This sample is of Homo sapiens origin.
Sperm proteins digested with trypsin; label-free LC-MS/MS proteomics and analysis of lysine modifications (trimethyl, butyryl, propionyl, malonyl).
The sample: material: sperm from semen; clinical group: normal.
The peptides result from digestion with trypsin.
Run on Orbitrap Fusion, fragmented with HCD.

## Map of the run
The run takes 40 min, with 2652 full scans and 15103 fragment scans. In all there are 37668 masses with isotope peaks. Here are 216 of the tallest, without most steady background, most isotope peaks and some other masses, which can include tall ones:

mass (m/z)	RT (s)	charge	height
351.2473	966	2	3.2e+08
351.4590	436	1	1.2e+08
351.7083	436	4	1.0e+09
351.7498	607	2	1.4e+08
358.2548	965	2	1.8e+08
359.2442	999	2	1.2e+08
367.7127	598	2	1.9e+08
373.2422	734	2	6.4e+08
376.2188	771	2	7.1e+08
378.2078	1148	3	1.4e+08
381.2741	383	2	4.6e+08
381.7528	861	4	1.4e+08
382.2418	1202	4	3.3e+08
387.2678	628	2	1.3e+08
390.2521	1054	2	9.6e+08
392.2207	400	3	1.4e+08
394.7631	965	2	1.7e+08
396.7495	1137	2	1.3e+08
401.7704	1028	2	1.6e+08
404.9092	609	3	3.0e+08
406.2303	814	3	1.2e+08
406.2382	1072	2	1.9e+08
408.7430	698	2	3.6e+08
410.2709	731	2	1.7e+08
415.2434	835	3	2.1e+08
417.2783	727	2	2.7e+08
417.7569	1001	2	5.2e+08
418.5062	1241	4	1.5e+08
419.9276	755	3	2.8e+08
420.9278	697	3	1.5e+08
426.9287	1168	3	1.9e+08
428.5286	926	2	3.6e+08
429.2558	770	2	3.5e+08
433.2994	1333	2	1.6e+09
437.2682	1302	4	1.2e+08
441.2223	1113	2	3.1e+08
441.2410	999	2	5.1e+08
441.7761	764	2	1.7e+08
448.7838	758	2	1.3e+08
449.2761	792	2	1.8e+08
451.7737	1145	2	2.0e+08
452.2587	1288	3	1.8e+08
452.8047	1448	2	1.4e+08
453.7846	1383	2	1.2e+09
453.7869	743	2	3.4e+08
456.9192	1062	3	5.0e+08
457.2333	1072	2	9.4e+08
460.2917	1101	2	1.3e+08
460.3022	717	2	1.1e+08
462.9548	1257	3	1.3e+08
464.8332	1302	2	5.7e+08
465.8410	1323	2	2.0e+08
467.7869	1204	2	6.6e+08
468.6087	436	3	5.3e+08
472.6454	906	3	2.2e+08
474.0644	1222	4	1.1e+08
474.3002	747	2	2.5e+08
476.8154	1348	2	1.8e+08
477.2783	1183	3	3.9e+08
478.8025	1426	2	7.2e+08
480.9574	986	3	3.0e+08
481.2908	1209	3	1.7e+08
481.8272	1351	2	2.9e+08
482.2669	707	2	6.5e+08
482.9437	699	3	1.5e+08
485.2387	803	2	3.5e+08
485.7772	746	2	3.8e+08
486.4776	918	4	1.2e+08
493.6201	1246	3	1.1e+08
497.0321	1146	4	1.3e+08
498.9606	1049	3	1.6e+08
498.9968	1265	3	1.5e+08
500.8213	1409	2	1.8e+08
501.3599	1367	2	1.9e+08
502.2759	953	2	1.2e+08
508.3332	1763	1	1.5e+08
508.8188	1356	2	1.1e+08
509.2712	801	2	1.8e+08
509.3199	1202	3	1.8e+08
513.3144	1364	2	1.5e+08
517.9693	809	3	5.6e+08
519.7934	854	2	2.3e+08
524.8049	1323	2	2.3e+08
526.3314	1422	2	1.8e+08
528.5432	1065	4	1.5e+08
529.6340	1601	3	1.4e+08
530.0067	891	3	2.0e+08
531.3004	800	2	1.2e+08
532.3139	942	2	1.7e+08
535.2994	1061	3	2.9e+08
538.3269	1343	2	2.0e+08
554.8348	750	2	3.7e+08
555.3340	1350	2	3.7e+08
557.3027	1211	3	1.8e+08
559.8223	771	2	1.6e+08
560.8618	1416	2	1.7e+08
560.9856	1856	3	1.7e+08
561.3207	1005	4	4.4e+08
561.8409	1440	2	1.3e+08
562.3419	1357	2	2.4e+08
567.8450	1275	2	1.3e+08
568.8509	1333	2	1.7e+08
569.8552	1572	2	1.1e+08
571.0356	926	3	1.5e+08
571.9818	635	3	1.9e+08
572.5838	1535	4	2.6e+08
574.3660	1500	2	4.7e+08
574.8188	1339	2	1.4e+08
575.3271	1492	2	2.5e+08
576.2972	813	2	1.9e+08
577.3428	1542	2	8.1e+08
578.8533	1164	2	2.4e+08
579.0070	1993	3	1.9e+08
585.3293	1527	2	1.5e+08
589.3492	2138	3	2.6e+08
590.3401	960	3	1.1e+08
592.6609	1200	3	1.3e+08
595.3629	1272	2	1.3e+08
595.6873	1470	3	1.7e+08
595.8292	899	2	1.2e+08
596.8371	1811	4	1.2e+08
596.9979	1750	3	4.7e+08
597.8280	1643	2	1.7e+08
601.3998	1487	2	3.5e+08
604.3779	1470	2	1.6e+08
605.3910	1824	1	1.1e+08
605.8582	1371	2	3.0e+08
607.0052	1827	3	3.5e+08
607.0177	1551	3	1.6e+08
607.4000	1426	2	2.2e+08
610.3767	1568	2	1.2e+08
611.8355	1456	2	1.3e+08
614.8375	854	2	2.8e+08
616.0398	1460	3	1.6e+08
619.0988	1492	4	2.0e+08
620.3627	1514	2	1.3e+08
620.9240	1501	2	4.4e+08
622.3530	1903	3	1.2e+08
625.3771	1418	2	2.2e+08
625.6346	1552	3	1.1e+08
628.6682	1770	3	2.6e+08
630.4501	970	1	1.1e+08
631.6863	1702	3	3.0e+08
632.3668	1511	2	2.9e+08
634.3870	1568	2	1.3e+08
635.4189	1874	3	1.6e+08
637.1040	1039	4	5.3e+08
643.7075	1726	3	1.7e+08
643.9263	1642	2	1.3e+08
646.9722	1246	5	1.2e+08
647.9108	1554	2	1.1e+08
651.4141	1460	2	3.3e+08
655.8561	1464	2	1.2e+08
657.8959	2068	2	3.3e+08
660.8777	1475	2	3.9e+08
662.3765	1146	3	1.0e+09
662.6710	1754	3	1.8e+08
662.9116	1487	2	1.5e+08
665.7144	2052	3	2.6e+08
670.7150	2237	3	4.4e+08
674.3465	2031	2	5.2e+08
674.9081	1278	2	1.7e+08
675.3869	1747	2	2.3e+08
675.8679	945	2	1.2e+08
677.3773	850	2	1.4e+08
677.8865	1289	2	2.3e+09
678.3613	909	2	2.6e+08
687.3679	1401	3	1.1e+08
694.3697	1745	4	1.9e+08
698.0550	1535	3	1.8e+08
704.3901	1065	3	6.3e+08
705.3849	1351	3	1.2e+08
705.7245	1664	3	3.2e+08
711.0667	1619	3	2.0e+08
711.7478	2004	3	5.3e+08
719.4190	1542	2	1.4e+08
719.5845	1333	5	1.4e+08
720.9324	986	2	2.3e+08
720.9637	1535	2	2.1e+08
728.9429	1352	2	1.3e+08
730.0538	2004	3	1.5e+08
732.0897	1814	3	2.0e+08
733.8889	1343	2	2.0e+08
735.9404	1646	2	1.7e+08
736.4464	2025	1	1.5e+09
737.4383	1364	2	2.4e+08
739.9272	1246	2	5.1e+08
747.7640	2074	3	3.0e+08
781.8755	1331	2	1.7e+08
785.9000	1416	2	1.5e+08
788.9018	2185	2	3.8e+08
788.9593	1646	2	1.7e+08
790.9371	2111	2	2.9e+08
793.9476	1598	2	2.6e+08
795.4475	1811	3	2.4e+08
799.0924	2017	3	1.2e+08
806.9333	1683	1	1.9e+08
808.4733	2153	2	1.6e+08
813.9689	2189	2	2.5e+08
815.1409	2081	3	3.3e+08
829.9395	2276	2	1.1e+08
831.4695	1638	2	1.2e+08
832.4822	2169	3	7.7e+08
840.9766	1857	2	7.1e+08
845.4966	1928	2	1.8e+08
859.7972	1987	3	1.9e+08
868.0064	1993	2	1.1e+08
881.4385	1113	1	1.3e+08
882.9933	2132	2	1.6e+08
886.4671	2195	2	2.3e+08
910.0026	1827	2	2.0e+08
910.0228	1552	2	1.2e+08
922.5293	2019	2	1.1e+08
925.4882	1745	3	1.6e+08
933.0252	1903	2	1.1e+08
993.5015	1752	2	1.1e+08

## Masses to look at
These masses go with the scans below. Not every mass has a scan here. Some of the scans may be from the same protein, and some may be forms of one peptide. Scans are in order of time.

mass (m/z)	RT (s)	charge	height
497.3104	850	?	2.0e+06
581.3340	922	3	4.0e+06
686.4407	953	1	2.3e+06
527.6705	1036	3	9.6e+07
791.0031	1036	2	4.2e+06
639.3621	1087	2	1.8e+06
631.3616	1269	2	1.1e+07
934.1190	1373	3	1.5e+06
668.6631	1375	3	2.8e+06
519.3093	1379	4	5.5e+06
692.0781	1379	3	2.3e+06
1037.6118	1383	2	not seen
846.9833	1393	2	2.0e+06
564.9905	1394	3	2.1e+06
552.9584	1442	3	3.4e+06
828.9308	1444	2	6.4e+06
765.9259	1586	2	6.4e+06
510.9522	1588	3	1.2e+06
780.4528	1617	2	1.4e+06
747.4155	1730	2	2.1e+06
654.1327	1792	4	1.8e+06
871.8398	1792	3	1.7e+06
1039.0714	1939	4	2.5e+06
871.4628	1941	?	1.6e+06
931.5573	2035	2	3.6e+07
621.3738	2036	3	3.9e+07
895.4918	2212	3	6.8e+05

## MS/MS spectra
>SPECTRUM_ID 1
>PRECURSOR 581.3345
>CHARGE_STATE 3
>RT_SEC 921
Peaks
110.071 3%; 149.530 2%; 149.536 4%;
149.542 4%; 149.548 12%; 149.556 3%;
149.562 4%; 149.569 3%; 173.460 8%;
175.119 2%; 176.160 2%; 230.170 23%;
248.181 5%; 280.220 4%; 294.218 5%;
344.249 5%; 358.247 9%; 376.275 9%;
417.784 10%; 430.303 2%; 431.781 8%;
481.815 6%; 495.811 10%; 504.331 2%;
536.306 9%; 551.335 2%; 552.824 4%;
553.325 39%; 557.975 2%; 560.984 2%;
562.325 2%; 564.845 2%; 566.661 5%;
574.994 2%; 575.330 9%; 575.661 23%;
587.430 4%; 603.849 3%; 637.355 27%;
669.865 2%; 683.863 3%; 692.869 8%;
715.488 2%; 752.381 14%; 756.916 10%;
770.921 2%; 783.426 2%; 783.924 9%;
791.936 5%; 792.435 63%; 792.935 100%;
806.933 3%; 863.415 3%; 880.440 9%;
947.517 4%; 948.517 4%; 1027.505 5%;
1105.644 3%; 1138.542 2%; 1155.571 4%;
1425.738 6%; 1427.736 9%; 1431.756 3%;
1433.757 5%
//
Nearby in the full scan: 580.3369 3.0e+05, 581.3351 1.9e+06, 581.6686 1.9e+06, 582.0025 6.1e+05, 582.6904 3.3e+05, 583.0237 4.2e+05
Matched peaks:
376.275	y1 +K(tmt)
536.306	y2 +C(cam)
637.355	y3 +T
752.381	y4 +D
880.440	y5 +Q
1027.505	y6 +F
1155.571	y7 +Q
587.430	b1 +(tmt)-K(tmt)
294.218	b1^2
715.488	b2 +Q
358.247	b2^2
431.781	b3^2 +F
495.811	b4^2 +Q
1105.644	b5 +D
553.325	b5^2
603.849	b6^2 +T
683.863	b7^2 +C(cam)
863.415	y5-NH3
1138.542	y7-NH3
575.330	parent-H2O^3
575.661	parent-NH3^3
230.170	cleaved tag
Possible peptides:
1) (tmt)-K(tmt)QFQDTC(cam)K(tmt) [0.99]
Protein: Serine/threonine-protein kinase TAO3 (TAOK3, Q9H2K8) (or a close relative)

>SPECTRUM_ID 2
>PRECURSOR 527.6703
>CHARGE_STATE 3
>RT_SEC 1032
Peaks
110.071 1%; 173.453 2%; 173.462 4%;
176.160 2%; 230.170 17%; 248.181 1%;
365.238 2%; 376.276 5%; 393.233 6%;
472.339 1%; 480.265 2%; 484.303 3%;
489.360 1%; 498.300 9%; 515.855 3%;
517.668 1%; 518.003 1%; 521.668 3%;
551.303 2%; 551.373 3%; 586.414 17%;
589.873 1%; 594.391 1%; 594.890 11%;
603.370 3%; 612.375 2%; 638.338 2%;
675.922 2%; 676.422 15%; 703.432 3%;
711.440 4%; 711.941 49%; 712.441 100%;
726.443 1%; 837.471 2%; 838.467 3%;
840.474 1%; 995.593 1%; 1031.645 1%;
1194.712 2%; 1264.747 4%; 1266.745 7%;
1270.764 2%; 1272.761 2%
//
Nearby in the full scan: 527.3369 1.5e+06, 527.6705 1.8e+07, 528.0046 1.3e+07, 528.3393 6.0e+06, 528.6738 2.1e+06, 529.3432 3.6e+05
Matched peaks:
376.276	y1 +K(tmt)
489.360	y2 +L
586.414	y3 +P
472.339	y4^2 +K(tmt)
515.855	y5^2 +S
551.373	y6^2 +A
594.890	y7^2 +S
393.233	b1 +(tmt)-Y
480.265	b2 +S
551.303	b3 +A
638.338	b4 +S
995.593	b5 +K(tmt)
498.300	b5^2
603.370	b7^2 +PL
365.238	a1
521.668	parent-H2O^3
230.170	cleaved tag
Possible peptides:
1) (tmt)-YSASK(tmt)PLK(tmt) [0.99]
Protein: Adenosylhomocysteinase (AHCY, P23526)

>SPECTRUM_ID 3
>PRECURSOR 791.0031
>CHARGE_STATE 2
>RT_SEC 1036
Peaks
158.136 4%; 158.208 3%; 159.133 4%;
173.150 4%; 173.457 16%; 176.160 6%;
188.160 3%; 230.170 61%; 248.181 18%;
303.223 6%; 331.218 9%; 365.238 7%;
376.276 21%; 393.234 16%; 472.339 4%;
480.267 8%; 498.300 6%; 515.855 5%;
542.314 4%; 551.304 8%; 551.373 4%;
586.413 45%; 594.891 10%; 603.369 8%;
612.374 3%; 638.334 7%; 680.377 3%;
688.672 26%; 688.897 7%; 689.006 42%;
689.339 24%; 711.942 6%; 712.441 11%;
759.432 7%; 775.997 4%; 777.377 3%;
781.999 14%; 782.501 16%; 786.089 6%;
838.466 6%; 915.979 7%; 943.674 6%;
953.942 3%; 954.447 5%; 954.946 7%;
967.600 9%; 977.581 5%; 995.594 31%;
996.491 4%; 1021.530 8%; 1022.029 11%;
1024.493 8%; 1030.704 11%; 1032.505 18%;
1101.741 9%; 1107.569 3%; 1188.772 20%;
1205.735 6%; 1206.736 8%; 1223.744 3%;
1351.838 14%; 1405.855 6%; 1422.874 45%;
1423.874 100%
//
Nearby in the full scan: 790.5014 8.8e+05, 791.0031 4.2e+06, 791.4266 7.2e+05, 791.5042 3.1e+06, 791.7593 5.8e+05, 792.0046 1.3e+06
Same neutral mass as scan 2, in a different charge state and at about the same time. The peaks in common include scan 2's b5^2, b7^2, y1, y3, y4^2, y5^2, y6^2 and y7^2.
Matched peaks:
376.276	y1 +K(tmt)
586.413	y3 +PL
943.674	y4 +K(tmt)
472.339	y4^2
1030.704	y5 +S
515.855	y5^2
1101.741	y6 +A
551.373	y6^2
1188.772	y7 +S
594.891	y7^2
393.234	b1 +(tmt)-Y
480.267	b2 +S
551.304	b3 +A
638.334	b4 +S
995.594	b5 +K(tmt)
498.300	b5^2
1205.735	b7 +PL
603.369	b7^2
977.581	b5-H2O
365.238	a1
967.600	a5
781.999	parent-H2O^2
230.170	cleaved tag
782.501	parent-H2O^2 M+1
1206.736	b7 M+1
Possible peptides:
1) (tmt)-YSASK(tmt)PLK(tmt) [0.99]
Protein: Adenosylhomocysteinase (AHCY, P23526)

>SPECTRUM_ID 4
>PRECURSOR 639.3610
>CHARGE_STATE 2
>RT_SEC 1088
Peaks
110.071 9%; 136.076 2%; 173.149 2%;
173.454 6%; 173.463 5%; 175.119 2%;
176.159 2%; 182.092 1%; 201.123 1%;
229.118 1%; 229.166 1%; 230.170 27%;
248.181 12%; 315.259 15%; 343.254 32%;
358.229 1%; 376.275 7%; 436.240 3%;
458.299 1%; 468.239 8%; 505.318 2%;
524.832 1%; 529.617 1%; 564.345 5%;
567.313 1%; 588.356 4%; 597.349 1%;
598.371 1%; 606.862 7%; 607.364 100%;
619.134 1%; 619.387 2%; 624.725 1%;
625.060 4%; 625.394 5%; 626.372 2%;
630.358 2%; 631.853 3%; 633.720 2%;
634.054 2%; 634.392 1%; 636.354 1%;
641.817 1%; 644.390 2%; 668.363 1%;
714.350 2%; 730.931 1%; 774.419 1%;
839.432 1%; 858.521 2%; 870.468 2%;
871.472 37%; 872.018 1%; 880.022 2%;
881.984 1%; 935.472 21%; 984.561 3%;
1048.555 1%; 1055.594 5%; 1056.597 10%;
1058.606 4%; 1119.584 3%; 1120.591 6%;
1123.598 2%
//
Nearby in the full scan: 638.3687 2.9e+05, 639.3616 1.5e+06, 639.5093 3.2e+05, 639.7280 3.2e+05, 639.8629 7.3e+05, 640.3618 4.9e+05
Matched peaks:
376.275	y1 +K(tmt)
505.318	y2 +E
935.472	y6
468.239	y6^2
343.254	b1 +(tmt)-L
626.372	b4 +PGE
588.356	y3-CH4SO
774.419	y5-CH4SO
871.472	y6-CH4SO
436.240	y6-CH4SO^2
315.259	a1
607.364	parent-CH4SO^2
630.358	parent-H2O^2
230.170	cleaved tag
Possible peptides:
1) (tmt)-LPGEM(ox)EK(tmt) [0.95]
Protein: Lysophospholipase-like protein 1 (LYPLAL1, Q5VWZ2)

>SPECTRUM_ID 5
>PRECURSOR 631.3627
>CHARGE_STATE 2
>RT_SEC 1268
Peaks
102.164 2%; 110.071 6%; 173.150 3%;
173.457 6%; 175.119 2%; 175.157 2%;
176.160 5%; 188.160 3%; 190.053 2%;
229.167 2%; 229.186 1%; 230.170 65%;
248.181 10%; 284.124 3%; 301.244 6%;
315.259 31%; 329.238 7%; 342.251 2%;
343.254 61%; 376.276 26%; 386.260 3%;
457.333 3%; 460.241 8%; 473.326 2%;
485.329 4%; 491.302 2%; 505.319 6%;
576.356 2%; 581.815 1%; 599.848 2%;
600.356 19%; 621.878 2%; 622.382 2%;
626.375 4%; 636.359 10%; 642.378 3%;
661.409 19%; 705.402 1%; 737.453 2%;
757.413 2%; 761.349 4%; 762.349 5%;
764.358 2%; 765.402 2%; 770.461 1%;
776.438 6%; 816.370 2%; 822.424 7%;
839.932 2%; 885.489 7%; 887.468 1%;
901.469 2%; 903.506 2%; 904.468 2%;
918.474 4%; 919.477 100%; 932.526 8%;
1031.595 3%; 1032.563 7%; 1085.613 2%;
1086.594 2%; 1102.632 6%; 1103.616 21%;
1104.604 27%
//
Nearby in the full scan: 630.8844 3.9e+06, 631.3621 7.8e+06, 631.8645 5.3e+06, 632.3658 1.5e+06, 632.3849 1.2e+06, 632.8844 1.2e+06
Relative to scan 4, this peptide measures about 16.00 Da lighter. Recurring here: scan 4's b1, b4, y1 and y2. Moved by the same mass, divided by the ion's charge: scan 4's y6 to 919.477, y6^2 to 460.241.
Matched peaks:
376.276	y1 +K(tmt)
505.319	y2 +E
636.359	y3 +M
765.402	y4 +E
822.424	y5 +G
919.477	y6 +P
460.241	y6^2
343.254	b1 +(tmt)-L
626.375	b4 +PGE
757.413	b5 +M
901.469	y6-H2O
315.259	a1
284.124	internal PGE
230.170	cleaved tag
Possible peptides:
1) (tmt)-LPGEMEK(tmt) [0.99]
Protein: Lysophospholipase-like protein 1 (LYPLAL1, Q5VWZ2)

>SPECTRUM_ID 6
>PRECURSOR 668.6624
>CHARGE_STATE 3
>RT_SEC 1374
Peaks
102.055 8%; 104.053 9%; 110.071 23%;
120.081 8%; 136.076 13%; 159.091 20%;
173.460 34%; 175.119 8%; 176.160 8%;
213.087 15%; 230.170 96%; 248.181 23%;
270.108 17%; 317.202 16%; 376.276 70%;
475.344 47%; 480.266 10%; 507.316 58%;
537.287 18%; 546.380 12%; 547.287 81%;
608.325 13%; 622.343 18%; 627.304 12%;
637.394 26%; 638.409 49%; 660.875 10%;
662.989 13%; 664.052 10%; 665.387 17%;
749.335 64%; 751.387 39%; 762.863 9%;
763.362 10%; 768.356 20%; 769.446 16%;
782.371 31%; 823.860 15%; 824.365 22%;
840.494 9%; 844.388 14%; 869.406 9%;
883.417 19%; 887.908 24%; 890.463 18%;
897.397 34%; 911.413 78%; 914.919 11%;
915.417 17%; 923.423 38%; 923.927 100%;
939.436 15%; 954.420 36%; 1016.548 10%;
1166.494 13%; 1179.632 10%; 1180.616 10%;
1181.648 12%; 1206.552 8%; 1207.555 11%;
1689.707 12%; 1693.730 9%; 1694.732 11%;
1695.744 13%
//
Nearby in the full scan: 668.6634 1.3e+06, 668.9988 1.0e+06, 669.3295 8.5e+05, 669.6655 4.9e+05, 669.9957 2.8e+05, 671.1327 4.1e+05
Matched peaks:
376.276	y1 +K(tmt)
507.316	y2 +M
622.343	y3 +D
751.387	y4 +E
547.287	y6^2 +WR
762.863	y10^2
844.388	y11^2 +Y
317.202	b1 +(tmt)-S
480.266	b2 +Y
537.287	b3 +G
782.371	b5 +MN
911.413	b6 +E
627.304	b8^2 +WR
749.335	b10^2 +ED
890.463	y5-NH3
883.417	a6
662.989	parent-NH3^3
102.055	imm(E)
104.053	imm(M)
136.076	imm(Y)
159.091	imm(W)
230.170	cleaved tag
763.362	y10^2 M+1
Possible peptides:
1) (tmt)-SYGMNEWREDMK(tmt) [0.99]
Protein: Dynein axonemal heavy chain 12 (DNAH12, Q6ZR08)
Apparently also in the isolation window: (tmt)-TYGGC(cam)EGPDAMYVK(tmt) (3+), giving y2 475.344, b4 608.325, y3 638.409, b5 768.356, y4 769.446, b6 897.397, b7 954.420, b9 1166.494

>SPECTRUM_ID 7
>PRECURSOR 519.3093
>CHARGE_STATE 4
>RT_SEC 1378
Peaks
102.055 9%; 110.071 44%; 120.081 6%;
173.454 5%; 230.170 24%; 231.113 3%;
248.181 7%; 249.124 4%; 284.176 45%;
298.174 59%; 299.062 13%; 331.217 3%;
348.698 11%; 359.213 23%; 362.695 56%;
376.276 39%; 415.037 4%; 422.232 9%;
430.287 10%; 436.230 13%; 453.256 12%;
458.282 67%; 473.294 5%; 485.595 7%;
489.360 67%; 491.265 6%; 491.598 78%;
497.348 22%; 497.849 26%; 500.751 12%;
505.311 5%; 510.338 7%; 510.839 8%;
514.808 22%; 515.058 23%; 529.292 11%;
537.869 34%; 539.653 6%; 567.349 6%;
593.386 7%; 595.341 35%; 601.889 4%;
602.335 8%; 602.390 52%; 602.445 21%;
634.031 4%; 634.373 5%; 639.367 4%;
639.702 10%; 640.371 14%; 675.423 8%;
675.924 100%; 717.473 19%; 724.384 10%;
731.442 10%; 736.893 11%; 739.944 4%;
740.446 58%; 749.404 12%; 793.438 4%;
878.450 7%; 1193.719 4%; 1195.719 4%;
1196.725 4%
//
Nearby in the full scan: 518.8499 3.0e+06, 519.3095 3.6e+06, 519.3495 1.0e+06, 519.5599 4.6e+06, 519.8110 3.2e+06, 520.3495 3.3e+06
Matched peaks:
376.276	y1 +K(tmt)
489.360	y2 +L
602.445	y3 +I
717.473	y4 +D
537.869	y5^2 +K(tmt)
602.390	y6^2 +E
675.924	y7^2 +F
740.446	y8^2 +E
539.653	y9^3 +H
359.213	b1 +(tmt)-E
458.282	b2 +V
595.341	b3 +H
298.174	b3^2
724.384	b4 +E
362.695	b4^2
436.230	b5^2 +F
500.751	b6^2 +E
453.256	b7^3 +K(tmt)
736.893	b8^2 +D
491.598	b8^3
793.438	b9^2 +I
529.292	b9^3
593.386	y6-H2O^2
731.442	y8-H2O^2
331.217	a1
430.287	a2
567.349	a3
514.808	parent-H2O^4
515.058	parent-NH3^4
473.294	internal K(tmt)D
602.335	internal EK(tmt)D
634.373	internal FEK(tmt)
749.404	internal FEK(tmt)D
102.055	imm(E)
110.071	imm(H)
120.081	imm(F)
230.170	cleaved tag
Possible peptides:
1) (tmt)-EVHEFEK(tmt)DILK(tmt) [0.99]
Protein: Cilia- and flagella-associated protein 263 (CFAP263, Q9H0I3)

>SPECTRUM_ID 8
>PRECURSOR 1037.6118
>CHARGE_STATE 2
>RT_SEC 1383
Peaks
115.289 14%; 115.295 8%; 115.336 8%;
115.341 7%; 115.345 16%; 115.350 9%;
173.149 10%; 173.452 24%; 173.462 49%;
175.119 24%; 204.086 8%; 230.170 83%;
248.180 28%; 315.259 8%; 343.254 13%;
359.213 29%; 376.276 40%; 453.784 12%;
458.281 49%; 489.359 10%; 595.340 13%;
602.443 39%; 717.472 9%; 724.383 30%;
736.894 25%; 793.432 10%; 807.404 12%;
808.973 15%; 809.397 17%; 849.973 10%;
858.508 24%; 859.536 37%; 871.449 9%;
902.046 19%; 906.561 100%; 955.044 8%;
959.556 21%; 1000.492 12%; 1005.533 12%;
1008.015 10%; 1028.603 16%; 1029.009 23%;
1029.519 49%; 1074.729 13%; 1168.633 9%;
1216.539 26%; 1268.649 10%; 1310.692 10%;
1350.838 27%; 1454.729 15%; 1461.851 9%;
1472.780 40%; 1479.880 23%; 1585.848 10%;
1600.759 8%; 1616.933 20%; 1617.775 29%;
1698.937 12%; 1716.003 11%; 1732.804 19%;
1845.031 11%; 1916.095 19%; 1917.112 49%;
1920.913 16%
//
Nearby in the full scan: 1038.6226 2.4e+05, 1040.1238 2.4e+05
Same neutral mass as scan 7, at another charge and at about the same time. The peaks in common include that scan's b3, b4, b8^2, b9^2, y1, y2, y3 and y4.
Matched peaks:
376.276	y1 +K(tmt)
489.359	y2 +L
602.443	y3 +I
717.472	y4 +D
1074.729	y5 +K(tmt)
1350.838	y7 +FE
1479.880	y8 +E
1616.933	y9 +H
808.973	y9^2
1716.003	y10 +V
858.508	y10^2
359.213	b1 +(tmt)-E
458.281	b2 +V
595.340	b3 +H
724.383	b4 +E
871.449	b5 +F
1000.492	b6 +E
1472.780	b8 +K(tmt)D
736.894	b8^2
1585.848	b9 +I
793.432	b9^2
1698.937	b10 +L
849.973	b10^2
1028.603	parent-H2O^2
230.170	cleaved tag
Possible peptides:
1) (tmt)-EVHEFEK(tmt)DILK(tmt) [0.99]
Protein: Cilia- and flagella-associated protein 263 (CFAP263, Q9H0I3)

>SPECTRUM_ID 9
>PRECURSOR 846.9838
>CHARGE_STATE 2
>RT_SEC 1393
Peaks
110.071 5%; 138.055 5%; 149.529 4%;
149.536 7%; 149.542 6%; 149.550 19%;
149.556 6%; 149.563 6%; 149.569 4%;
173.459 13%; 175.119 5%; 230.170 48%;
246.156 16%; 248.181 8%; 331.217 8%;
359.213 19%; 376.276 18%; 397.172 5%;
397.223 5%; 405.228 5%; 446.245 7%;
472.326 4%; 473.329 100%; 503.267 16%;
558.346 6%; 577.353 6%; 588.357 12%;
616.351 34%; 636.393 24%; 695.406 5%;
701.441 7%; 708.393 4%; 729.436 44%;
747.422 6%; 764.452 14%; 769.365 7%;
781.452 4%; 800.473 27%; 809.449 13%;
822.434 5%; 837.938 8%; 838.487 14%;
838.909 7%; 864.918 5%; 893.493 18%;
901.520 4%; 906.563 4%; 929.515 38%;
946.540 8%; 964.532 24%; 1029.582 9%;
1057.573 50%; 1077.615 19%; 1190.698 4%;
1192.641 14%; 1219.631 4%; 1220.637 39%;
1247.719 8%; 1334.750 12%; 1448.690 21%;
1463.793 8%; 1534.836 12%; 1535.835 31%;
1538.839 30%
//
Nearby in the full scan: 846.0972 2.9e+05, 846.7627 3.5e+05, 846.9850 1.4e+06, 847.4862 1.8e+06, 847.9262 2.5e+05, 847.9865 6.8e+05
Matched peaks:
376.276	y1 +K(tmt)
473.329	y2 +P
636.393	y3 +Y
764.452	y4 +Q
893.493	y5 +E
964.532	y6 +A
1077.615	y7 +L
1190.698	y8 +L
1247.719	y9 +G
1334.750	y10 +S
359.213	b1 +(tmt)-E
446.245	b2 +S
503.267	b3 +G
616.351	b4 +L
729.436	b5 +L
800.473	b6 +A
929.515	b7 +E
1057.573	b8 +Q
1220.637	b9 +Y
747.422	y4-NH3
331.217	a1
588.357	a4
701.441	a5
901.520	a7
1029.582	a8
1192.641	a9
230.170	cleaved tag
Possible peptides:
1) (tmt)-ESGLLAEQYPK(tmt) [0.99]
Protein: Dynein axonemal heavy chain 12 (DNAH12, Q6ZR08)

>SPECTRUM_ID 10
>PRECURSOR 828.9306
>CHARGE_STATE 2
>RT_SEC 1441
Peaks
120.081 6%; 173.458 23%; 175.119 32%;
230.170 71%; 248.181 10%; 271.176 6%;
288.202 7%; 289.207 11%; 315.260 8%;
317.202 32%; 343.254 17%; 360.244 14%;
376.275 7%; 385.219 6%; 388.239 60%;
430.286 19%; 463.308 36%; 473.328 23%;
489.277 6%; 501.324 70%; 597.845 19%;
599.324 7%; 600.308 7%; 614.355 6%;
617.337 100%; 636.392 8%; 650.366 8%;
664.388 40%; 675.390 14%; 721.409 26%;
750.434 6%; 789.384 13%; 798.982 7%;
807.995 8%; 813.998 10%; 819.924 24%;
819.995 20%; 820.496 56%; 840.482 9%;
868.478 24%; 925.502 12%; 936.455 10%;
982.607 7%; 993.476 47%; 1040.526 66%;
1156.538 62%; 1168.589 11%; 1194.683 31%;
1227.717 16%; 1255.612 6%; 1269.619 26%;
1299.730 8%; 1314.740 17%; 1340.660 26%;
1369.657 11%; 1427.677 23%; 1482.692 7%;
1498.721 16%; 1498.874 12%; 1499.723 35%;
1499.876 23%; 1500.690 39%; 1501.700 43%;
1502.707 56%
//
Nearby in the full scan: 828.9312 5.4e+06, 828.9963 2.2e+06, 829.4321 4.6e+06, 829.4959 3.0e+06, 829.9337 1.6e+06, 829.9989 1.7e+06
Matched peaks:
175.119	y1 +R
288.202	y2 +L
489.277	y4 +SN
617.337	y5 +Q
789.384	y7 +GD
936.455	y8 +F
993.476	y9 +G
1156.538	y10 +Y
1269.619	y11 +I
1340.660	y12 +A
317.202	b1 +(tmt)-S
388.239	b2 +A
501.324	b3 +I
664.388	b4 +Y
721.409	b5 +G
868.478	b6 +F
925.502	b7 +G
1040.526	b8 +D
1168.589	b9 +Q
1255.612	b10 +S
1369.657	b11 +N
271.176	y2-NH3
385.219	y3-NH3
599.324	y5-H2O
600.308	y5-NH3
289.207	a1
360.244	a2
473.328	a3
636.392	a4
840.482	a6
819.924	parent-H2O^2
120.081	imm(F)
230.170	cleaved tag
Possible peptides:
1) (tmt)-SAIYGFGDQSNLR [0.99]
Protein: Saccharopine dehydrogenase-like oxidoreductase (SCCPDH, Q8NBX0)
Apparently also in the isolation window: (tmt)-LSPWIRPDSK(tmt) (2+), giving y1 376.275, b2 430.286, y2 463.308, y4 675.390, b6 982.607, b8 1194.683, y9 1314.740

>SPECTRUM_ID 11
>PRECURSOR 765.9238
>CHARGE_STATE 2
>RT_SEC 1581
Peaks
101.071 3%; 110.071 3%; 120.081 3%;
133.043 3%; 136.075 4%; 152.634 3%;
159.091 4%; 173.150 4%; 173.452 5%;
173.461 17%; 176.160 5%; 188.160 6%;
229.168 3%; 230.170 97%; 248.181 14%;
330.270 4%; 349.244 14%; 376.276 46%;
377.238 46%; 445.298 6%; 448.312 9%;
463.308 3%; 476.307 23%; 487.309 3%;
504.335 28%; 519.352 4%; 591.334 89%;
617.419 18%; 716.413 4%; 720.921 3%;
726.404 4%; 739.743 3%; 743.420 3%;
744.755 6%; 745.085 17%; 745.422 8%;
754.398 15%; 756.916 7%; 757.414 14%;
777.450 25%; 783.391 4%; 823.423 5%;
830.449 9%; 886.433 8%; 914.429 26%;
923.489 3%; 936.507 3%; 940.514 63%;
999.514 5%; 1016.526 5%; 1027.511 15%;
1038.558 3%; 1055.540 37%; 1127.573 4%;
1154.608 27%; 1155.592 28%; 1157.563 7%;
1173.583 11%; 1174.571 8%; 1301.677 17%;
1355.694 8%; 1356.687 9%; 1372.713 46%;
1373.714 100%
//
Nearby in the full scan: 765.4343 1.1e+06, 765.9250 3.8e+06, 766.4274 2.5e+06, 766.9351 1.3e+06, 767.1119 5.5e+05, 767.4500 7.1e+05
Matched peaks:
376.276	y1 +K(tmt)
504.335	y2 +Q
617.419	y3 +L
777.450	y4 +C(cam)
940.514	y5 +Y
1055.540	y6 +D
1154.608	y7 +V
377.238	b1 +(tmt)-F
476.307	b2 +V
591.334	b3 +D
754.398	b4 +Y
914.429	b5 +C(cam)
1027.511	b6 +L
487.309	y2-NH3
923.489	y5-NH3
349.244	a1
448.312	a2
726.404	a4
886.433	a5
999.514	a6
756.916	parent-H2O^2
757.414	parent-NH3^2
101.071	imm(Q)
120.081	imm(F)
133.043	imm(C(cam))
136.075	imm(Y)
230.170	cleaved tag
Possible peptides:
1) (tmt)-FVDYC(cam)LQK(tmt) [0.99]
Protein: Serine/threonine-protein kinase TAO3 (TAOK3, Q9H2K8)

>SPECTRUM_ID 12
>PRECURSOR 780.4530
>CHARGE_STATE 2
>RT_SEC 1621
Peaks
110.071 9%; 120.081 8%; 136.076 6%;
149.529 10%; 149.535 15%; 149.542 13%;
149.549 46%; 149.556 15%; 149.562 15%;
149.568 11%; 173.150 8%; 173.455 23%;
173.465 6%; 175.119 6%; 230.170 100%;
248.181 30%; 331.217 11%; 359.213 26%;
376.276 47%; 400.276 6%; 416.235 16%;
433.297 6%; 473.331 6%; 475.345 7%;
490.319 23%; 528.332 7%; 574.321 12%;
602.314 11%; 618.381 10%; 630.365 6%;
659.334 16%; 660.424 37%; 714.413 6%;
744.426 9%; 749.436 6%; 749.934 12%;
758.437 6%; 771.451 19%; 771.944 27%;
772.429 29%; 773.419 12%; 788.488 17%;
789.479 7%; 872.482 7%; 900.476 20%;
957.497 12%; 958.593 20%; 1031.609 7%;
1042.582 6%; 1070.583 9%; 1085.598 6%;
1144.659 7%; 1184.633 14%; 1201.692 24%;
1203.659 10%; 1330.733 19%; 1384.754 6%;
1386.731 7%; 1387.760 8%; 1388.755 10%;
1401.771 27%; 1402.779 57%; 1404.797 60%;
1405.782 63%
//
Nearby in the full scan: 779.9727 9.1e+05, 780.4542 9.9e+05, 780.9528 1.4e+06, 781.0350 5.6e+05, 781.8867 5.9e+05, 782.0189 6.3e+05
Matched peaks:
376.276	y1 +K(tmt)
490.319	y2 +N
660.424	y4 +GL
788.488	y5 +Q
958.593	y7 +GL
1144.659	y8 +W
1201.692	y9 +G
359.213	b1 +(tmt)-E
416.235	b2 +G
602.314	b3 +W
659.334	b4 +G
772.429	b5 +L
900.476	b6 +Q
957.497	b7 +G
1070.583	b8 +L
1184.633	b9 +N
331.217	a1
574.321	a3
744.426	a5
872.482	a6
1042.582	a8
771.451	parent-H2O^2
771.944	parent-NH3^2
230.170	cleaved tag
Possible peptides:
1) (tmt)-EGWGLQGLNK(tmt) [0.99]
Protein: Mitochondrial 2-oxodicarboxylate carrier (SLC25A21, Q9BQT8)

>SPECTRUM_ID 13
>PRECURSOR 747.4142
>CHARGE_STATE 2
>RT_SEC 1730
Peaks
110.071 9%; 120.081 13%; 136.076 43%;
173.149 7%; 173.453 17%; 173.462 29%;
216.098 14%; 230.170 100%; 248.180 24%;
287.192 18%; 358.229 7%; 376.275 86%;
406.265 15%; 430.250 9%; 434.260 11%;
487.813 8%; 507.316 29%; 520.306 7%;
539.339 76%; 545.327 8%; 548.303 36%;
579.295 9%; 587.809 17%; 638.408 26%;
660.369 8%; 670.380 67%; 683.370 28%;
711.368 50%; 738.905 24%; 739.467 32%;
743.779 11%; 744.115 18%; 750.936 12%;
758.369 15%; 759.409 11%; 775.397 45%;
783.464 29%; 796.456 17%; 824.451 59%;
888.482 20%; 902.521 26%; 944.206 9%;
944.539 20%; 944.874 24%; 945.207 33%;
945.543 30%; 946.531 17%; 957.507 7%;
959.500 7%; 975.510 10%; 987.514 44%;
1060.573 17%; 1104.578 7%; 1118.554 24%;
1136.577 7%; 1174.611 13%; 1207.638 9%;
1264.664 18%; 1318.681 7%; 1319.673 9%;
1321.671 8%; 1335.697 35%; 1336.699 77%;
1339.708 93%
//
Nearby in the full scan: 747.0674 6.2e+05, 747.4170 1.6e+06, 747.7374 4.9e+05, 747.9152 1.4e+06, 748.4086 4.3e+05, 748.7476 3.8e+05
Matched peaks:
376.275	y1 +K(tmt)
507.316	y2 +M
670.380	y3 +Y
783.464	y4 +I
946.531	y5 +Y
1060.573	y6 +N
1207.638	y7 +F
287.192	b1 +(tmt)-G
434.260	b2 +F
548.303	b3 +N
711.368	b4 +Y
824.451	b5 +I
987.514	b6 +Y
1118.554	b7 +M
406.265	a2
520.306	a3
683.370	a4
796.456	a5
738.905	parent-NH3^2
120.081	imm(F)
136.076	imm(Y)
230.170	cleaved tag
Possible peptides:
1) (tmt)-GFNYIYMK(tmt) [0.99]
Protein: Dynein axonemal heavy chain 12 (DNAH12, Q6ZR08)

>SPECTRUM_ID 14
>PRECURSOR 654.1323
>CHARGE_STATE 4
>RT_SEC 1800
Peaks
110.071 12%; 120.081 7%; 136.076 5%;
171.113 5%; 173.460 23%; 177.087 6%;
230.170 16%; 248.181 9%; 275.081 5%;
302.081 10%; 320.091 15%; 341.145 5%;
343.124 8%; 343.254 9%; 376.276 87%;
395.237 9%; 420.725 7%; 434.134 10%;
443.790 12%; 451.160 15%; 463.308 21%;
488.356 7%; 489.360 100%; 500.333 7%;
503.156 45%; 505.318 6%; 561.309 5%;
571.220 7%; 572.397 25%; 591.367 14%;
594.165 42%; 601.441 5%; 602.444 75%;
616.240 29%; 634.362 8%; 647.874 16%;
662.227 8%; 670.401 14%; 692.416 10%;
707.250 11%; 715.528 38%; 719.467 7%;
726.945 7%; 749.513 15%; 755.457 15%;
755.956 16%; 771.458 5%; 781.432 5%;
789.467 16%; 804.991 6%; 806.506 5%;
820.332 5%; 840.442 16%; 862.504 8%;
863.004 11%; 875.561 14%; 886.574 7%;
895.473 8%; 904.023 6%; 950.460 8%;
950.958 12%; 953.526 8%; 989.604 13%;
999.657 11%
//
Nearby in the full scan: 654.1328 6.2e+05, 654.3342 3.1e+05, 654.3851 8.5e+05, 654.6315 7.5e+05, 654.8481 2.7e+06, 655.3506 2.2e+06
Matched peaks:
376.276	y1 +K(tmt)
463.308	y2 +S
591.367	y3 +Q
692.416	y4 +T
789.467	y5 +P
395.237	y5^2
343.254	b1 +(tmt)-L
749.513	b5
886.574	b6 +H
443.790	b6^2
999.657	b7 +L
500.333	b7^2
670.401	b10^2 +PEN
726.945	b11^2 +I
755.457	b12^2 +G
804.991	b13^2 +V
862.504	b14^2 +D
771.458	y5-H2O
904.023	b15-H2O^2
341.145	internal PEN
110.071	imm(H)
230.170	cleaved tag
755.956	b12^2 M+1
863.004	b14^2 M+1
Possible peptides:
1) (tmt)-LPPIVHLPENIGVDTPTQSK(tmt) [0.99]
Protein: Dynein axonemal heavy chain 12 (DNAH12, Q6ZR08)

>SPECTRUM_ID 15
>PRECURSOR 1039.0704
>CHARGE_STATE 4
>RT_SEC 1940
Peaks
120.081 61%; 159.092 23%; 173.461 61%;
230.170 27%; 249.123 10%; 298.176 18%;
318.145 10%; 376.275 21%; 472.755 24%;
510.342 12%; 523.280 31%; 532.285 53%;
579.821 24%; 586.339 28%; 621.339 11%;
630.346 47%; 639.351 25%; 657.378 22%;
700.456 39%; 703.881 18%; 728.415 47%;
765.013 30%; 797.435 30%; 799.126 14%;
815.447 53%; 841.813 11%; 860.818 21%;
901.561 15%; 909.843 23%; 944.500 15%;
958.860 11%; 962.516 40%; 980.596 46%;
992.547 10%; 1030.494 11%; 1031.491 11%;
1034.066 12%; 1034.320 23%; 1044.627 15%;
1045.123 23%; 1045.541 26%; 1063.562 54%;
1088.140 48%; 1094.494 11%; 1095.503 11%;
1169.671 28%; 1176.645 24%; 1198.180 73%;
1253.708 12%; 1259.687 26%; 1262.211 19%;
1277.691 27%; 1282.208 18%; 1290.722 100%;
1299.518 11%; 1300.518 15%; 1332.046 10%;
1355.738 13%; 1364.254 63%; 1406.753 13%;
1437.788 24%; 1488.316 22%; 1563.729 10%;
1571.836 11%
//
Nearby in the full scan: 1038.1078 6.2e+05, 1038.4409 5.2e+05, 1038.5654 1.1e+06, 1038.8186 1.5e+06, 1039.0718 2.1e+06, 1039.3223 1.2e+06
Matched peaks:
376.275	y1 +K(tmt)
700.456	y4 +PNI
765.013	y7^2 +K(tmt)NK(tmt)
510.342	y7^3
901.561	y10^2 +GTD
980.596	y12^2 +GT
1044.627	y13^2 +Q
1088.140	y14^2 +S
1169.671	y15^2 +Y
1198.180	y16^2 +G
799.126	y16^3
1262.211	y17^2 +Q
841.813	y17^3
1290.722	y18^2 +G
860.818	y18^3
1364.254	y19^2 +F
909.843	y19^3
1437.788	y20^2 +F
958.860	y20^3
1488.316	y21^2 +T
992.547	y21^3
586.339	b3 +(tmt)-QID
657.378	b4 +A
728.415	b5 +A
815.447	b6 +S
962.516	b7 +F
1063.562	b8 +T
1176.645	b9 +L
1277.691	b10 +T
1571.836	b12 +FF
1253.708	y17-NH3^2
1282.208	y18-NH3^2
1355.738	y19-NH3^2
797.435	b6-H2O
944.500	b7-H2O
1045.541	b8-H2O
1259.687	b10-H2O
1406.753	b11-H2O
1034.066	parent-H2O^4
1034.320	parent-NH3^4
249.123	internal FT
120.081	imm(F)
230.170	cleaved tag
1045.123	y13^2 M+1
Possible peptides:
1) (tmt)-QIDAASFTLTFFGQGYSQGTGTDK(tmt)NK(tmt)PNIK(tmt) picked at isotope +2 [0.99]
Protein: Saccharopine dehydrogenase-like oxidoreductase (SCCPDH, Q8NBX0)

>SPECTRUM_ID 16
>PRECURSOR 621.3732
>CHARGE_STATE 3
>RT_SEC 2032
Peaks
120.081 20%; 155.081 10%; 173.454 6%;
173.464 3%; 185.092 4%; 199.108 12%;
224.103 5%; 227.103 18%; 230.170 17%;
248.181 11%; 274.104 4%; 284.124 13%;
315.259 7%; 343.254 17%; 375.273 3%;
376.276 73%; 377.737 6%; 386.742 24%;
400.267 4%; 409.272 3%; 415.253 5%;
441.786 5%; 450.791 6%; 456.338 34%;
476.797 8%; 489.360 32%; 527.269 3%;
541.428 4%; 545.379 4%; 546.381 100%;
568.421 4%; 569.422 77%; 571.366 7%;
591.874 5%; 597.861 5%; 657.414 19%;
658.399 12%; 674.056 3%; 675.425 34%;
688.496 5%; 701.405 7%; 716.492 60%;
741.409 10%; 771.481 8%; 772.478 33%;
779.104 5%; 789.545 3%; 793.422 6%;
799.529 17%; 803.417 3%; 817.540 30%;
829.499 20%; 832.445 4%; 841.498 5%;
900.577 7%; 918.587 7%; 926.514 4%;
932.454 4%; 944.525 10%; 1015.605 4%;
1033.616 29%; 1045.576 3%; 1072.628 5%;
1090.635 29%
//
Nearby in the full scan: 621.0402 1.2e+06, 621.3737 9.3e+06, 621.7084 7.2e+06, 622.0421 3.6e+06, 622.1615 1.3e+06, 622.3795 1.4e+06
Matched peaks:
376.276	y1 +K(tmt)
489.360	y2 +L
546.381	y3 +G
675.425	y4 +E
772.478	y5 +P
386.742	y5^2
829.499	y6 +G
415.253	y6^2
944.525	y7 +D
1045.576	y8 +T
343.254	b1 +(tmt)-I
456.338	b2 +L
569.422	b3 +L
716.492	b4 +F
817.540	b5 +T
918.587	b6 +T
1033.616	b7 +D
1090.635	b8 +G
657.414	y4-H2O
658.399	y4-NH3
377.737	y5-H2O^2
926.514	y7-H2O
799.529	b5-H2O
900.577	b6-H2O
1015.605	b7-H2O
1072.628	b8-H2O
315.259	a1
541.428	a3
688.496	a4
789.545	a5
155.081	internal GP
199.108	internal PE-CO
227.103	internal PE
274.104	internal TDG
284.124	internal GPE
120.081	imm(F)
230.170	cleaved tag
Possible peptides:
1) (tmt)-ILLFTTDGPEGLK(tmt) [0.99]
Protein: Beta-galactosidase-1-like protein (GLB1L, Q6UWU2)

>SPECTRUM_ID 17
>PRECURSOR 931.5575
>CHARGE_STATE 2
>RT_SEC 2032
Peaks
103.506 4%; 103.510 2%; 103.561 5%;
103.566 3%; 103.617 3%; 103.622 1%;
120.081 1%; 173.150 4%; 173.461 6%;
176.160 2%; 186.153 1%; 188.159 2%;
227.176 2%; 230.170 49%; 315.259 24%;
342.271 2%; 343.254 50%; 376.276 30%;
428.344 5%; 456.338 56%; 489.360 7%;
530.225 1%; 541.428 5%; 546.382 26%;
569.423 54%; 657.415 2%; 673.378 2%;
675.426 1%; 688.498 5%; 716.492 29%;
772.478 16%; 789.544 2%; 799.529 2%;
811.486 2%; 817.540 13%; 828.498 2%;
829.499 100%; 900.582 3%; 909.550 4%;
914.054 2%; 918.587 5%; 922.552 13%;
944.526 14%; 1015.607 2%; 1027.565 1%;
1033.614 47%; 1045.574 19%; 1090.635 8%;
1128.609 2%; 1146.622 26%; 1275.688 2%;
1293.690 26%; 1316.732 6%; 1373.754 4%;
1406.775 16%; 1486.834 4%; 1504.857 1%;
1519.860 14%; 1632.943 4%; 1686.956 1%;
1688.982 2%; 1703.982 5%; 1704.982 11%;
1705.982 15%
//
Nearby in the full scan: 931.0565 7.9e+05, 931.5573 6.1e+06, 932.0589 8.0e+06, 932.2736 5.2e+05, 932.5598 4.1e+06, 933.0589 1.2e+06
The same neutral mass as scan 16, in a different charge state and at about the same time. Recurring here: that scan's y1, y2, y3, y4, y5, y6, y7 and y8.
Matched peaks:
376.276	y1 +K(tmt)
489.360	y2 +L
546.382	y3 +G
675.426	y4 +E
772.478	y5 +P
829.499	y6 +G
944.526	y7 +D
1045.574	y8 +T
1146.622	y9 +T
1293.690	y10 +F
1406.775	y11 +L
1519.860	y12 +L
343.254	b1 +(tmt)-I
456.338	b2 +L
569.423	b3 +L
716.492	b4 +F
817.540	b5 +T
918.587	b6 +T
1033.614	b7 +D
1090.635	b8 +G
1316.732	b10 +PE
1373.754	b11 +G
1486.834	b12 +L
657.415	y4-H2O
811.486	y6-H2O
1027.565	y8-H2O
1128.609	y9-H2O
1275.688	y10-H2O
799.529	b5-H2O
900.582	b6-H2O
1015.607	b7-H2O
315.259	a1
428.344	a2
541.428	a3
688.498	a4
789.544	a5
922.552	parent-H2O^2
227.176	internal LL
120.081	imm(F)
230.170	cleaved tag
Possible peptides:
1) (tmt)-ILLFTTDGPEGLK(tmt) [0.99]
Protein: Beta-galactosidase-1-like protein (GLB1L, Q6UWU2)

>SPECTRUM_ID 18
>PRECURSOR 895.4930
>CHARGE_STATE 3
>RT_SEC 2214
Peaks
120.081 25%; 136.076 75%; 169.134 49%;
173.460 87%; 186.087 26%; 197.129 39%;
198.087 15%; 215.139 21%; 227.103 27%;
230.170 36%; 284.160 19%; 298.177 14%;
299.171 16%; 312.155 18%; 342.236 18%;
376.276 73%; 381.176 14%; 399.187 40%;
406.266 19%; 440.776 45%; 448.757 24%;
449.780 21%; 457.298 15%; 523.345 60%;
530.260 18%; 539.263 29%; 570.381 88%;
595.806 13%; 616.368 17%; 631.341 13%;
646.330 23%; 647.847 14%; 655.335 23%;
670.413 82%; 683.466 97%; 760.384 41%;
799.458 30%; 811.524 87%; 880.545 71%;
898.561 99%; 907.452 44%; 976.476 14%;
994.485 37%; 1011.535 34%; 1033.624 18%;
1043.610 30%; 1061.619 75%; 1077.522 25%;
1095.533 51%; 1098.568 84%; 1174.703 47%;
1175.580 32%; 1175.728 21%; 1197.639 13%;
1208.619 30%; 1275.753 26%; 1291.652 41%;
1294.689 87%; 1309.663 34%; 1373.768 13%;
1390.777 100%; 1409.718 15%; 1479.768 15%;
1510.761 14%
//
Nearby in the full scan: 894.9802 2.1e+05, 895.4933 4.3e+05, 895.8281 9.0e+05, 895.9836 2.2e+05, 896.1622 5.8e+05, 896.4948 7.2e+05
Matched peaks:
376.276	y1 +K(tmt)
523.345	y2 +F
670.413	y3 +F
799.458	y4 +E
448.757	y5^2 +P
1011.535	y6 +D
1098.568	y7 +S
1197.639	y8 +V
1294.689	y9 +P
647.847	y9^2
1409.718	y10 +D
1510.761	y11 +T
457.298	b2 +(tmt)-LN
570.381	b3 +L
683.466	b4 +L
811.524	b5 +Q
898.561	b6 +S
1061.619	b7 +Y
1174.703	b8 +L
1275.753	b9 +T
1390.777	b10 +D
880.545	b6-H2O
1043.610	b7-H2O
1033.624	a7
169.134	internal PV-CO
197.129	internal PV
215.139	internal LT
227.103	internal PE
284.160	internal PVS
312.155	internal DPV
399.187	internal DPVS
120.081	imm(F)
136.076	imm(Y)
230.170	cleaved tag
Possible peptides:
1) (tmt)-LNLLQSYLTDPVSDPEFFK(tmt) [0.99]
Protein: Dynein axonemal heavy chain 12 (DNAH12, Q6ZR08)

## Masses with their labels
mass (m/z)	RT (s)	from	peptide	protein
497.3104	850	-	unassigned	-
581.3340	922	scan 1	(tmt)-K(tmt)QFQDTC(cam)K(tmt)	TAOK3 (or a close relative)
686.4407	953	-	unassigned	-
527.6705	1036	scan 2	(tmt)-YSASK(tmt)PLK(tmt)	AHCY
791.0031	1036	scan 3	(tmt)-YSASK(tmt)PLK(tmt)	AHCY
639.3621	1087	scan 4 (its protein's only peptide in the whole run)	(tmt)-LPGEM(ox)EK(tmt)	LYPLAL1 (rests on one peptide)
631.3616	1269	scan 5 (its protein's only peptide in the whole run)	(tmt)-LPGEMEK(tmt)	LYPLAL1 (rests on one peptide)
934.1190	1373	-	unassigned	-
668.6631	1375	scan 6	(tmt)-SYGMNEWREDMK(tmt)	DNAH12
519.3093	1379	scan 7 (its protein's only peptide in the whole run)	(tmt)-EVHEFEK(tmt)DILK(tmt)	CFAP263 (rests on one peptide)
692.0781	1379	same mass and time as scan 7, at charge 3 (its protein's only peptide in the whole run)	(tmt)-EVHEFEK(tmt)DILK(tmt)	CFAP263 (rests on one peptide)
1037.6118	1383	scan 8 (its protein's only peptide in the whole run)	(tmt)-EVHEFEK(tmt)DILK(tmt)	CFAP263 (rests on one peptide)
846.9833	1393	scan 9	(tmt)-ESGLLAEQYPK(tmt)	DNAH12
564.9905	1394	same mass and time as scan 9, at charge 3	(tmt)-ESGLLAEQYPK(tmt)	DNAH12
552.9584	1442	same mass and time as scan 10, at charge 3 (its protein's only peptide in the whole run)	(tmt)-SAIYGFGDQSNLR	SCCPDH (rests on one peptide)
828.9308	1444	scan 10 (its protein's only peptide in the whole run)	(tmt)-SAIYGFGDQSNLR	SCCPDH (rests on one peptide)
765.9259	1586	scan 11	(tmt)-FVDYC(cam)LQK(tmt)	TAOK3
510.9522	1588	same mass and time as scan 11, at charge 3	(tmt)-FVDYC(cam)LQK(tmt)	TAOK3
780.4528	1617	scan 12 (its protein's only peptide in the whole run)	(tmt)-EGWGLQGLNK(tmt)	SLC25A21 (rests on one peptide)
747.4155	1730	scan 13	(tmt)-GFNYIYMK(tmt)	DNAH12
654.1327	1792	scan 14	(tmt)-LPPIVHLPENIGVDTPTQSK(tmt)	DNAH12
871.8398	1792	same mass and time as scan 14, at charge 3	(tmt)-LPPIVHLPENIGVDTPTQSK(tmt)	DNAH12
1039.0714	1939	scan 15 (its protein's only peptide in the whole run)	(tmt)-QIDAASFTLTFFGQGYSQGTGTDK(tmt)NK(tmt)PNIK(tmt) picked at isotope +2	SCCPDH (rests on one peptide)
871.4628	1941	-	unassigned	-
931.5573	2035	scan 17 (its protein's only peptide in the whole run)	(tmt)-ILLFTTDGPEGLK(tmt)	GLB1L (rests on one peptide)
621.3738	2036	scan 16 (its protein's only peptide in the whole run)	(tmt)-ILLFTTDGPEGLK(tmt)	GLB1L (rests on one peptide)
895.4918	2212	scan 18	(tmt)-LNLLQSYLTDPVSDPEFFK(tmt)	DNAH12

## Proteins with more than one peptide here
- Scans 1 and 11: 2 peptides of Serine/threonine-protein kinase TAO3 (TAOK3, Q9H2K8). These scans cover residues 253-260 and 721-728 of its 898 residues. 1 of the peptides could also come from a close relative.
- Scans 6, 9, 13, 14 and 18: 5 peptides of Dynein axonemal heavy chain 12 (DNAH12, Q6ZR08). These scans cover residues 20-39, 93-100, 2286-2297, 2615-2633 and 3006-3016 of its 3092 residues.
- Scans 10 and 15: 2 peptides of Saccharopine dehydrogenase-like oxidoreductase (SCCPDH, Q8NBX0). These scans cover residues 199-211 and 330-359 of its 429 residues.